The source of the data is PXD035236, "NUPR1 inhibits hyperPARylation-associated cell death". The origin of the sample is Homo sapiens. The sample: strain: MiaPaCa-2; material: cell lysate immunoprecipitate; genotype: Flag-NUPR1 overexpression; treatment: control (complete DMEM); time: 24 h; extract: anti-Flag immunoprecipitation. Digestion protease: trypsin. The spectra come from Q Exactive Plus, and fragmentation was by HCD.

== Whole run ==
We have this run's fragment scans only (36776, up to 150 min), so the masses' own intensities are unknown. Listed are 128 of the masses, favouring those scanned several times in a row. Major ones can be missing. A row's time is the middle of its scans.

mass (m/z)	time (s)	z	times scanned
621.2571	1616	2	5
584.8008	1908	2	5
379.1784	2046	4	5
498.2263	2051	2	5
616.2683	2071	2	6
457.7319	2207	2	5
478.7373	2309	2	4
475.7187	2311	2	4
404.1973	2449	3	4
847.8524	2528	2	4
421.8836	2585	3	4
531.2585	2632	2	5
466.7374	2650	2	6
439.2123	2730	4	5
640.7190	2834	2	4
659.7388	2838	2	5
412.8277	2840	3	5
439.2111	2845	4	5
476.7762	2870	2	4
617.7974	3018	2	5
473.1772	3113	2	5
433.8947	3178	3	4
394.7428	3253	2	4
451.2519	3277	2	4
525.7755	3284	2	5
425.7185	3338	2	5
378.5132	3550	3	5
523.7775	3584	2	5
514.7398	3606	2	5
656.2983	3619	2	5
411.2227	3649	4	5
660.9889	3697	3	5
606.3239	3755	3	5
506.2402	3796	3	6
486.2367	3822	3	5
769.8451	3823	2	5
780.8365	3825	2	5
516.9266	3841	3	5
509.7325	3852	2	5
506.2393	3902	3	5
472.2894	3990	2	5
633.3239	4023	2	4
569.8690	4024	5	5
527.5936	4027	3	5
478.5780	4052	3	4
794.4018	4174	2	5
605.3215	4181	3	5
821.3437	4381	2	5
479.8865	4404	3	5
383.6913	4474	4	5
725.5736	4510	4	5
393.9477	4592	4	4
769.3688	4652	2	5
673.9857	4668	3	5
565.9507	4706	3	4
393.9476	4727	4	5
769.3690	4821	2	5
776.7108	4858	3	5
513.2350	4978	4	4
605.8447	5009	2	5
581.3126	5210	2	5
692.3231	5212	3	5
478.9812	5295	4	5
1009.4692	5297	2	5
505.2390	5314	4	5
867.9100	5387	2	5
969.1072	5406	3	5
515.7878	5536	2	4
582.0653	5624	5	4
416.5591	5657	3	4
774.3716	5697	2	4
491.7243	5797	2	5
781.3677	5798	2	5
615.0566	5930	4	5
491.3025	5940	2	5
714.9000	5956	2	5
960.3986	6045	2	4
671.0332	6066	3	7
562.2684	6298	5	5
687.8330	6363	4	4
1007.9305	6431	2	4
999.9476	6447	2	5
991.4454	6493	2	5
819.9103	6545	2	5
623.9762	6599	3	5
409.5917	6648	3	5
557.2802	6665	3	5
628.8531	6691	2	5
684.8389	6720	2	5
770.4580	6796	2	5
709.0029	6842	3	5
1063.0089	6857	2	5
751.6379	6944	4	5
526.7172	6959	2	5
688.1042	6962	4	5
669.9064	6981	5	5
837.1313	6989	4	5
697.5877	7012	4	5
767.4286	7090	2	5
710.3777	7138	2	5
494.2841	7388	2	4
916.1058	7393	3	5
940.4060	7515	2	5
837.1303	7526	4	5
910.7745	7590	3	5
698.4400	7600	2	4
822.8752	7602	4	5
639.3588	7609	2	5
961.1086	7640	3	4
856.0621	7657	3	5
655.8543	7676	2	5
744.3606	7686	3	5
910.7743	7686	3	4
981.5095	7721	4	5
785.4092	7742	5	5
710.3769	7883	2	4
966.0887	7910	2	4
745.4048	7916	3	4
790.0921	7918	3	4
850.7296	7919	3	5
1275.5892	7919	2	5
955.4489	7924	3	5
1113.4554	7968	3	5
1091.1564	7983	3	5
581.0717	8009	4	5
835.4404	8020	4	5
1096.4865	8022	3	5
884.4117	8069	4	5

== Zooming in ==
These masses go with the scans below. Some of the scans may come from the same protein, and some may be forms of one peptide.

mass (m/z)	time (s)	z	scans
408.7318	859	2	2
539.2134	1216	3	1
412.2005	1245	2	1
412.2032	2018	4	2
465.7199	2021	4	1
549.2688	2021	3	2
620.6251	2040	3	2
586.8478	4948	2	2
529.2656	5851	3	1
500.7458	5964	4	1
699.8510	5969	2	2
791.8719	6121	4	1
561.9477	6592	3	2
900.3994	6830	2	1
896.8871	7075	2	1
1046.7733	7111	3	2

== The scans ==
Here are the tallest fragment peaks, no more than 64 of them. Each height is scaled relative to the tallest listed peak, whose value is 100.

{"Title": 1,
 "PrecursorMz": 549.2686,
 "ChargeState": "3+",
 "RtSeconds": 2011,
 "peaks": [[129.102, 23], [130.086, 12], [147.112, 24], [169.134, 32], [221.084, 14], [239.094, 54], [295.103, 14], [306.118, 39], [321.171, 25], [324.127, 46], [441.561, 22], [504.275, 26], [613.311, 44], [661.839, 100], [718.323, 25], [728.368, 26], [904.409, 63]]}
Best hit: ADHPPAEVTSHAASGAK (probable)
Peaks accounted for: y1-H2O 129.102, y1-NH3 130.086, y1 147.112, b3-H2O 306.118, y7²⁺ 321.171, b3 324.127, y14³⁺ 441.561, y6 504.275, y13²⁺ 613.311, y14²⁺ 661.839, b7 718.323, y8 728.368

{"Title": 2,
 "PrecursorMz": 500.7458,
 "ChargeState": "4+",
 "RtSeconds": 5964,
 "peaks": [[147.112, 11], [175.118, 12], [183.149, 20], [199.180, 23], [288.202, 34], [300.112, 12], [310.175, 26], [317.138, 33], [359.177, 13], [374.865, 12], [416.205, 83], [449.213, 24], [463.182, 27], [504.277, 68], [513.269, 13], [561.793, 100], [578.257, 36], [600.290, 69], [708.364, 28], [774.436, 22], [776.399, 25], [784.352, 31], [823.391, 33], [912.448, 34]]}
Best hit: C[Carbamidomethyl]RVPSYDPLKMDEVYK (confident)
Peaks accounted for: y1 147.112, b2-NH3 300.112, y2 310.175, b2 317.138, y9³⁺ 374.865, b3 416.205, PSYD internal 463.182, y9²⁺ 561.793, b5 600.290, y6 784.352, y7 912.448
Looks chimeric with: HPDVEVDGFSELR [z=3] - y1 175.118, y2 288.202, b4 449.213, y4 504.277, b5 578.257, y6 708.364, y7 823.391

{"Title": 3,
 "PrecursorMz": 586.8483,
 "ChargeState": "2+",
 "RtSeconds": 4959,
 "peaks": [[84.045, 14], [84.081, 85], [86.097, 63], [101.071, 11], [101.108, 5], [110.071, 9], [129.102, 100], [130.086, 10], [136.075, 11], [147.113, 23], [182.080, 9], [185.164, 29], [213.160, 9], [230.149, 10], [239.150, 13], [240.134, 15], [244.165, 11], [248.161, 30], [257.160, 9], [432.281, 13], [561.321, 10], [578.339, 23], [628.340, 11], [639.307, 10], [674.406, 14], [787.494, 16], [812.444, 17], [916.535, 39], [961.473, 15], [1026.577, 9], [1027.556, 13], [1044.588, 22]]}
Best hit: KQELLEALTK (confident)
Peaks accounted for: immonium E-H2O 84.045, immonium K-NH3 84.081, immonium L/I 86.097, immonium Q 101.071, a1 101.108, y1-H2O 129.102, y1-NH3 130.086, y1 147.113, y2-H2O 230.149, b2-H2O 239.150, b2-NH3 240.134, y2 248.161, b2 257.160, y4 432.281, y5 561.321, precursor-NH3²⁺ 578.339, y6 674.406, y7 787.494, b7 812.444, y8 916.535, b9 1026.577, y9-NH3 1027.556, y9 1044.588

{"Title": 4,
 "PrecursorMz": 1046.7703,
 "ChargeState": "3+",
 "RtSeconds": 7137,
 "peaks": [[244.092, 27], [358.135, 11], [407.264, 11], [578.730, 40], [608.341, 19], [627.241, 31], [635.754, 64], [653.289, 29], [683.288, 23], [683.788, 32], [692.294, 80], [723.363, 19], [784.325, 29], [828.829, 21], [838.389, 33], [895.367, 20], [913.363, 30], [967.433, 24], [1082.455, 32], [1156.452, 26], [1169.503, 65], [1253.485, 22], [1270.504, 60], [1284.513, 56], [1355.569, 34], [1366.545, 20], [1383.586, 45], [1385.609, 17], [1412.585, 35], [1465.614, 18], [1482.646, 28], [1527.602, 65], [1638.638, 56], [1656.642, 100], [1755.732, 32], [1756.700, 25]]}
Best hit: EGHSLEMENENLVEN[Deamidated]GADSDEDDNSFLK (confident)
Peaks accounted for: EN internal 244.092, NEN internal 358.135, y3 407.264, b10²⁺ 578.730, y5 608.341, b11-NH3²⁺ 627.241, b11²⁺ 635.754, b6 653.289, b12-H2O²⁺ 683.288, b12-NH3²⁺ 683.788, b12²⁺ 692.294, y6 723.363, b7 784.325, y15²⁺ 828.829, y7 838.389, b8-H2O 895.367, b8 913.363, y8 967.433, y9 1082.455, b10 1156.452, y10 1169.503, b11-NH3 1253.485, b11 1270.504, y11 1284.513, y12 1355.569, b12 1383.586, y13 1412.585, b13-NH3 1465.614, b13 1482.646, y14 1527.602, y15-H2O 1638.638, y15 1656.642, y16 1755.732

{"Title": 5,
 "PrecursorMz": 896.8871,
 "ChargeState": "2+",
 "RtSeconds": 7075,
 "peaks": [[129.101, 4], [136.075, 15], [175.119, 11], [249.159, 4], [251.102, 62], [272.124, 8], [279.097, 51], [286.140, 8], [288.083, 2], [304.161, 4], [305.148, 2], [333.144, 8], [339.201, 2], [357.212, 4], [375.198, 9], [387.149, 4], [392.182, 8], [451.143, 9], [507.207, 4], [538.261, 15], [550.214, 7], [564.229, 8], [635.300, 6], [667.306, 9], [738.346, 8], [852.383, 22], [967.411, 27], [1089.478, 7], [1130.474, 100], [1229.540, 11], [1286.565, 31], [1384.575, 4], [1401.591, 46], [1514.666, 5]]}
Best hit: DYIDGVYDNAEYAER (confident)
Peaks accounted for: immonium Y 136.075, y1 175.119, a2 251.102, DGV internal 272.124, b2 279.097, IDG internal 286.140, y2 304.161, y3 375.198, b3 392.182, b4 507.207, y4 538.261, b5 564.229, y5 667.306, y6 738.346, y7 852.383, y8 967.411, y9 1130.474, y10 1229.540, y11 1286.565, y12-NH3 1384.575, y12 1401.591, y13 1514.666

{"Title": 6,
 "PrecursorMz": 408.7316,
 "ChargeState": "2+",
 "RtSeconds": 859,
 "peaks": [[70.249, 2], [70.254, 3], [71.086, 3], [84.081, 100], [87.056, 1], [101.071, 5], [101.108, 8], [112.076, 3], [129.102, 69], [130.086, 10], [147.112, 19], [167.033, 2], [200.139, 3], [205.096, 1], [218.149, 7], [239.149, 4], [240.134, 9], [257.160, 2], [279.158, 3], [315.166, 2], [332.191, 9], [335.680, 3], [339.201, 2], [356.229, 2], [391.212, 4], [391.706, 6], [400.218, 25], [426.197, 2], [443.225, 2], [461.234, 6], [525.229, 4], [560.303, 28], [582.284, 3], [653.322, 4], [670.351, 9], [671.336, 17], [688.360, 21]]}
Best hit: KQVENAK (confident)
Peaks accounted for: immonium K-NH3 84.081, immonium N 87.056, immonium Q 101.071, a1 101.108, y1-H2O 129.102, y1-NH3 130.086, y1 147.112, y2-H2O 200.139, y2 218.149, b2-H2O 239.149, b2-NH3 240.134, b2 257.160, y3-NH3 315.166, y3 332.191, b6²⁺ 335.680, b3-NH3 339.201, b3 356.229, precursor-NH3²⁺ 400.218, y4-H2O 443.225, y4 461.234, y5 560.303, b5-NH3 582.284, b6-NH3 653.322, b6 670.351, y6-NH3 671.336, y6 688.360

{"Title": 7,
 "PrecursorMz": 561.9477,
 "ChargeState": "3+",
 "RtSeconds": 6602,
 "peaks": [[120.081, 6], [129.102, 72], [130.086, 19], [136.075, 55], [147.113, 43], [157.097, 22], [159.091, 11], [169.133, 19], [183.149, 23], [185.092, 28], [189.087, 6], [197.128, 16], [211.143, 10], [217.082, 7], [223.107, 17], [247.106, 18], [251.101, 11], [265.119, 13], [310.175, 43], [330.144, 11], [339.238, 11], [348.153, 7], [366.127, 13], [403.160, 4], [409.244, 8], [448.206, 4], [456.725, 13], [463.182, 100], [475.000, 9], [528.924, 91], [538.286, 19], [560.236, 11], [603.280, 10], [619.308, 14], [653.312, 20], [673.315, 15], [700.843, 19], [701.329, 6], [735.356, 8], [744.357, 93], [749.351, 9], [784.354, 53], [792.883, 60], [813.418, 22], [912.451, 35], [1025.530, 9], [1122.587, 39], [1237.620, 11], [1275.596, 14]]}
Compared with scan 2, this peptide measures about 316.13 Da lighter. Shared peaks include that scan's y1, y2, y6 and y7.
Best hit: VPSYDPLKMDEVYK (confident)
Peaks accounted for: y1-H2O 129.102, y1-NH3 130.086, immonium Y 136.075, y1 147.113, PS-CO internal 157.097, a2 169.133, PL-CO internal 183.149, PS internal 185.092, b2 197.128, PL internal 211.143, SY-CO internal 223.107, SY internal 251.101, y2 310.175, PSY-H2O internal 330.144, PLK internal 339.238, PSY internal 348.153, SYD internal 366.127, y3 409.244, y7²⁺ 456.725, PSYD internal 463.182, y13³⁺ 528.924, y4 538.286, PSYDP internal 560.236, y10²⁺ 619.308, y5 653.312, PSYDPL internal 673.315, y11²⁺ 700.843, y12-H2O²⁺ 735.356, y12²⁺ 744.357, y6 784.354, y13²⁺ 792.883, y7 912.451, y8 1025.530, y9 1122.587, y10 1237.620, b11 1275.596

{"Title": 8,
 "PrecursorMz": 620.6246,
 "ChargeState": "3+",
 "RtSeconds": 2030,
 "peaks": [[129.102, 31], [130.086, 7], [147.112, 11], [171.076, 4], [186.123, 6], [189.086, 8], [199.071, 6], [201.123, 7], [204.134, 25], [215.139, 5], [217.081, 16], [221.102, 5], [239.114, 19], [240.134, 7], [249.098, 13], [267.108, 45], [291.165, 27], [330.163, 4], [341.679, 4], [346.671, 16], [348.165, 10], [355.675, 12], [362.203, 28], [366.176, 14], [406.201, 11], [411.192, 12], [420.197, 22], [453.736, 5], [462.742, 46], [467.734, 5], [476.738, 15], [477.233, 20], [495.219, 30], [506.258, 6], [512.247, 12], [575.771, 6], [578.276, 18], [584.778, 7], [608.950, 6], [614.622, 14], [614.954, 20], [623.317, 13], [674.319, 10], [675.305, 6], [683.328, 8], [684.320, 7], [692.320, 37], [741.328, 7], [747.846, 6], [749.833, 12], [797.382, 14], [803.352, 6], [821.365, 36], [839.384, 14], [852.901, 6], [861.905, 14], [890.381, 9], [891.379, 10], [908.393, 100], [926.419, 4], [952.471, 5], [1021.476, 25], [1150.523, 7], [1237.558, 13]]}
Best hit: HEVEKSEISENTDASGK (confident)
Peaks accounted for: y1-H2O 129.102, y1-NH3 130.086, y1 147.112, y2-H2O 186.123, SE-CO internal 189.086, SE-H2O internal 199.071, IS internal 201.123, y2 204.134, SE internal 217.081, a2 239.114, b2-H2O 249.098, b2 267.108, y3 291.165, SEI internal 330.163, b6-H2O²⁺ 346.671, b3-H2O 348.165, b6²⁺ 355.675, y4 362.203, b3 366.176, b7²⁺ 420.197, b8-H2O²⁺ 467.734, b8²⁺ 476.738, y5 477.233, b4 495.219, y11²⁺ 575.771, y6 578.276, b10²⁺ 584.778, precursor-H2O³⁺ 614.622, precursor-NH3³⁺ 614.954, b5 623.317, y13²⁺ 683.328, y7 692.320, b13-NH3²⁺ 741.328, y14²⁺ 747.846, b13²⁺ 749.833, y15²⁺ 797.382, y8-H2O 803.352, y8 821.365, b7 839.384, y16-H2O²⁺ 852.901, y16²⁺ 861.905, y9-H2O 890.381, y9 908.393, b8 952.471, y10 1021.476, y11 1150.523, y12 1237.558

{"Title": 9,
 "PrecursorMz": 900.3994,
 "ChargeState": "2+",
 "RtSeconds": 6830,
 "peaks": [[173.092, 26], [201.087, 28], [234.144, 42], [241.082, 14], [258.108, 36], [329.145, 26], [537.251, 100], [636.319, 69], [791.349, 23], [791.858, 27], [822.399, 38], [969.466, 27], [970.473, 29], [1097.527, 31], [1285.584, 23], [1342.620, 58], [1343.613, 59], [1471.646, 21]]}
Best hit: AEQEGGMQFWVSSESK (confident)
Peaks accounted for: a2 173.092, b2 201.087, y2 234.144, EQ internal 258.108, b3 329.145, y5 537.251, y6 636.319, y14-H2O²⁺ 791.349, y7 822.399, y8 969.466, y8 M+1 970.473, y9 1097.527, y11 1285.584, y13 1471.646

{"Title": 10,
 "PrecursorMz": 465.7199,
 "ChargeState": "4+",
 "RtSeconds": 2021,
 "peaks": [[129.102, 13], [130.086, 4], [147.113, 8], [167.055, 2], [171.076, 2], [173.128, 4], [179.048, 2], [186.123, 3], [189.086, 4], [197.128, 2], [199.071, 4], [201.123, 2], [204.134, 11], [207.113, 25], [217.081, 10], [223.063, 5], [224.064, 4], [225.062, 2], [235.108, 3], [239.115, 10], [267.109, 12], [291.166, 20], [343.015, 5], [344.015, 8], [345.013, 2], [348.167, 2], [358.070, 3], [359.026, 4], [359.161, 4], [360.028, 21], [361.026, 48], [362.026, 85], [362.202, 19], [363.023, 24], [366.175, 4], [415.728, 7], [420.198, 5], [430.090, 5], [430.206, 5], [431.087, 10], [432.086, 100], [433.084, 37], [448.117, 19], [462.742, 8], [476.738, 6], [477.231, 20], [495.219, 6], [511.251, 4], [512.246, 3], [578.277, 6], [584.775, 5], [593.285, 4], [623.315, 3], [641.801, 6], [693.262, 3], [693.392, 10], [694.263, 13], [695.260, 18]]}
The same neutral mass as scan 8, at another charge and at about the same time. Shared peaks include scan 8's b8²⁺, b10²⁺, y1, y2, y3, y4, y5 and y6.
Best hit: HEVEKSEISENTDASGK (confident)
Peaks accounted for: y1-H2O 129.102, y1-NH3 130.086, y1 147.113, y2-H2O 186.123, y2 204.134, y5²⁺ 239.115, b2 267.109, y3 291.166, b3-H2O 348.167, y4 362.202, b3 366.175, b7²⁺ 420.198, b8²⁺ 476.738, y5 477.231, b4 495.219, y10²⁺ 511.251, y6 578.277, b10²⁺ 584.775, b5 623.315, b11²⁺ 641.801

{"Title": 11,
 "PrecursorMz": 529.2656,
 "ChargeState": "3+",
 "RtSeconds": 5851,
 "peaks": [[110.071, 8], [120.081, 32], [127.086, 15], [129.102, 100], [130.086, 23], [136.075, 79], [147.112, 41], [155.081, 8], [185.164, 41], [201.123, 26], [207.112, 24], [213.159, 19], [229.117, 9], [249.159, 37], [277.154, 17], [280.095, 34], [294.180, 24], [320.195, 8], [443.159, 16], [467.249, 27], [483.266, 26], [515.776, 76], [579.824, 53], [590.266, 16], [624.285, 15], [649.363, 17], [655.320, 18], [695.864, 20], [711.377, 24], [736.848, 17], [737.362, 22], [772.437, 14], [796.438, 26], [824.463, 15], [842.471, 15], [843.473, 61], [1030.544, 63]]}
Best hit: IYC[Trioxidation]KPHFNQLFK (probable)
Peaks accounted for: immonium H 110.071, immonium F 120.081, y1-H2O 129.102, y1-NH3 130.086, immonium Y 136.075, y1 147.112, a2 249.159, b2 277.154, C[Trioxidation]K internal 280.095, y2 294.180, YC[Trioxidation]K internal 443.159, y7²⁺ 467.249, y8²⁺ 515.776, y9²⁺ 579.824, b9²⁺ 590.266, PHFNQ internal 624.285, y5 649.363, y10²⁺ 655.320, y11²⁺ 736.848, y6 796.438, y8 1030.544

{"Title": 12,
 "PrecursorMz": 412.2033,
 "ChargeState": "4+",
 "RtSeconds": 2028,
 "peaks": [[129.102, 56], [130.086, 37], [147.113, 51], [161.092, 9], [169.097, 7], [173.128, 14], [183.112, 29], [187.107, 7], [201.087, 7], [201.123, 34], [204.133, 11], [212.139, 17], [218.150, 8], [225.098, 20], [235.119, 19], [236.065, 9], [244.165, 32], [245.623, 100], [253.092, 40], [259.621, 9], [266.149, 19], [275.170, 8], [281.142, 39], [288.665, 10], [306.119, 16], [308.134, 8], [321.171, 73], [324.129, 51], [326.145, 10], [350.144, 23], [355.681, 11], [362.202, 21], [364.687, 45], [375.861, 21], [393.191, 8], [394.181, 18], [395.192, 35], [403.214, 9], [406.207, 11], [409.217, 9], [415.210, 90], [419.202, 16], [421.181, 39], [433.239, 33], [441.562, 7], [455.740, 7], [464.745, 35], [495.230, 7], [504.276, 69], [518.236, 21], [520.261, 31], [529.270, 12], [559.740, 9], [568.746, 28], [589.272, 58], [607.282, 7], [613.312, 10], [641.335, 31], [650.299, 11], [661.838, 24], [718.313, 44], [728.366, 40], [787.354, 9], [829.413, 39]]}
Same neutral mass as scan 1, at another charge and at about the same time. Shared peaks include that scan's b7, y1, y6, y7²⁺, y8, y13²⁺, y14²⁺ and y14³⁺.
Best hit: ADHPPAEVTSHAASGAK (confident)
Peaks accounted for: y1-H2O 129.102, y1-NH3 130.086, y1 147.113, PA internal 169.097, AE internal 201.087, y2-NH3 201.123, y2 218.150, SH internal 225.098, HP internal 235.119, DH internal 253.092, b5²⁺ 259.621, PPA internal 266.149, y3 275.170, b3-H2O 306.119, TSH-H2O internal 308.134, y7²⁺ 321.171, b3 324.129, TSH internal 326.145, DHP internal 350.144, y8-H2O²⁺ 355.681, y4 362.202, y8²⁺ 364.687, PPAE internal 395.192, y9-H2O²⁺ 406.207, y9²⁺ 415.210, b4 421.181, y5 433.239, y14³⁺ 441.562, y10-H2O²⁺ 455.740, y10²⁺ 464.745, y6 504.276, b5 518.236, y11-H2O²⁺ 520.261, y11²⁺ 529.270, b6 589.272, b12²⁺ 607.282, y13²⁺ 613.312, y7 641.335, y14²⁺ 661.838, b7 718.313, y8 728.366, y9 829.413

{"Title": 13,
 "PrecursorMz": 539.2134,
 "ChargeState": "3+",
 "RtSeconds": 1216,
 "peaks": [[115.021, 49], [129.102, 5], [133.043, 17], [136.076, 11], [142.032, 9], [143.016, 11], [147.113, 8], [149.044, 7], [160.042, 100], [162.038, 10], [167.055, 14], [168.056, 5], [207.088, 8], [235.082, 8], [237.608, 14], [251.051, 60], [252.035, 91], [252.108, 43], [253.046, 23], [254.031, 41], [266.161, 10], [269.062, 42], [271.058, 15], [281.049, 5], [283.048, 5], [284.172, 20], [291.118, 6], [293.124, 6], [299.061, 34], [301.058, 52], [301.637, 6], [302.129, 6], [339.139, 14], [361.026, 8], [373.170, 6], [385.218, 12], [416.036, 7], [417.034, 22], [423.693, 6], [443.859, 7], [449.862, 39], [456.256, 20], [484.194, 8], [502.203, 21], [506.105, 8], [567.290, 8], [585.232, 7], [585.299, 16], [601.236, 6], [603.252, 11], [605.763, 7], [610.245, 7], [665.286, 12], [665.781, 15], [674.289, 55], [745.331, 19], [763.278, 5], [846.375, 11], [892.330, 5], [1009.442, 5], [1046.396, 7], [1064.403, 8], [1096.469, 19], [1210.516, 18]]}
Best hit: unassigned

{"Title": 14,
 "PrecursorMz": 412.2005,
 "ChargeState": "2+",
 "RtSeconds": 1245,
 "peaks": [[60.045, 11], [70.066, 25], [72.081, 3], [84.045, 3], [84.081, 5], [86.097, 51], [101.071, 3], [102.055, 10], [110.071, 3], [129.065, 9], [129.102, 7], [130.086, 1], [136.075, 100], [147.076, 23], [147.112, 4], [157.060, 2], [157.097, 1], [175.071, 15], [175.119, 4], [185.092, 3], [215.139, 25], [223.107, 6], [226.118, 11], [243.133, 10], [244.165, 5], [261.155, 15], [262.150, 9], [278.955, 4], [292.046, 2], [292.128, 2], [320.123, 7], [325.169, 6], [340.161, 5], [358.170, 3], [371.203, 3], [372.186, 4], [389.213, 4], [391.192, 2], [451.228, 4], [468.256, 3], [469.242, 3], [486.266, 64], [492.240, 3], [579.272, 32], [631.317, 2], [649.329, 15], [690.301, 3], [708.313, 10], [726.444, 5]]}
Best hit: SSYPQNK (confident)
Peaks accounted for: a1 60.045, immonium P 70.066, immonium Q-NH3 84.045, immonium K-NH3 84.081, immonium Q 101.071, y1-H2O 129.102, y1-NH3 130.086, immonium Y 136.075, a2 147.076, y1 147.112, b2-H2O 157.060, b2 175.071, PQ internal 226.118, y2 261.155, b3-H2O 320.123, y5²⁺ 325.169, PQN internal 340.161, y3-H2O 371.203, y3-NH3 372.186, y3 389.213, y4-H2O 468.256, y4-NH3 469.242, y4 486.266, y5 649.329

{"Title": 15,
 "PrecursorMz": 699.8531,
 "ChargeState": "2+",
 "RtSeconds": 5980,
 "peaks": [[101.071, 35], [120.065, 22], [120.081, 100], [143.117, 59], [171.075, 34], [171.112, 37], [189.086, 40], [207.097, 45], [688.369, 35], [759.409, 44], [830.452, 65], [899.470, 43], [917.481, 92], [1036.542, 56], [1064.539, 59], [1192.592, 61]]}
Best hit: SRPFTVAASFQST (confident)
Peaks accounted for: immonium Q 101.071, y1 120.065, immonium F 120.081, VA-CO internal 143.117, VA internal 171.112, y2-H2O 189.086, y2 207.097, b6 688.369, b7 759.409, b8 830.452, b9-H2O 899.470, b9 917.481, b10 1064.539, b11 1192.592

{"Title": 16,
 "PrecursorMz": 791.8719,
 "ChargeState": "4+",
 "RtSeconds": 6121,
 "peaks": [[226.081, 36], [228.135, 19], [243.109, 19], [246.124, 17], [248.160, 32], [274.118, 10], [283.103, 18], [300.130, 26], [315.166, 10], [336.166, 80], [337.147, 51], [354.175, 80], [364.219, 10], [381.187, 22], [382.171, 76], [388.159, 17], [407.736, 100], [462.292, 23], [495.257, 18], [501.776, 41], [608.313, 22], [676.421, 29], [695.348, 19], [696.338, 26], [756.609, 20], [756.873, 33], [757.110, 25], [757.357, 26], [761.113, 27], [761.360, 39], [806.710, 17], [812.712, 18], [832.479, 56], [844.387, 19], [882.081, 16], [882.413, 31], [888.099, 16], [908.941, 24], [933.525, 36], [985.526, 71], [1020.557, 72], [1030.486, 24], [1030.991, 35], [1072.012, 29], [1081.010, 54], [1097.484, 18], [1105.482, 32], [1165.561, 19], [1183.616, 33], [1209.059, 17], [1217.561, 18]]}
Best hit: none found

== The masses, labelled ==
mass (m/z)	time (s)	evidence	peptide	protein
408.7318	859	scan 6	KQVENAK	LIMA1
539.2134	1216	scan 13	unlabelled	-
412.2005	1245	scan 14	SSYPQNK	NUP37
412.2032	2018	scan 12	ADHPPAEVTSHAASGAK	LIMA1
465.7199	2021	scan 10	HEVEKSEISENTDASGK	LIMA1
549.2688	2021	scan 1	ADHPPAEVTSHAASGAK	LIMA1
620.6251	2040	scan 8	HEVEKSEISENTDASGK	LIMA1
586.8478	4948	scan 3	KQELLEALTK	XRCC6
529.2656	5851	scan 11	IYC[Trioxidation]KPHFNQLFK	LIMA1
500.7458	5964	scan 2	C[Carbamidomethyl]RVPSYDPLKMDEVYK	NT5E
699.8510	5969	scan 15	SRPFTVAASFQST	LIMA1
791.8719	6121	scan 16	unlabelled	-
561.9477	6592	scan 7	VPSYDPLKMDEVYK	NT5E
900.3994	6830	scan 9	AEQEGGMQFWVSSESK	CD109
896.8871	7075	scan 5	DYIDGVYDNAEYAER	CD109
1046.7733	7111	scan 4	EGHSLEMENENLVEN[Deamidated]GADSDEDDNSFLK	LIMA1

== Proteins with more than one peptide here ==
- Scans 1, 4, 6, 8, 10, 11, 12 and 15: 6 peptides of LIM domain and actin-binding protein 1 (LIMA1, Q9UHB6). These scans cover residues 101-117, 170-186, 436-447, 588-600, 634-640 and 668-695 of its 759 residues.
- Scans 2 and 7: 2 peptides of 5'-nucleotidase (NT5E, P21589). These scans cover residues 479-494 of its 574 residues.
- Scans 5 and 9: 2 peptides of CD109 antigen (CD109, Q6YHK3). These scans cover residues 649-663 and 1115-1130 of its 1445 residues.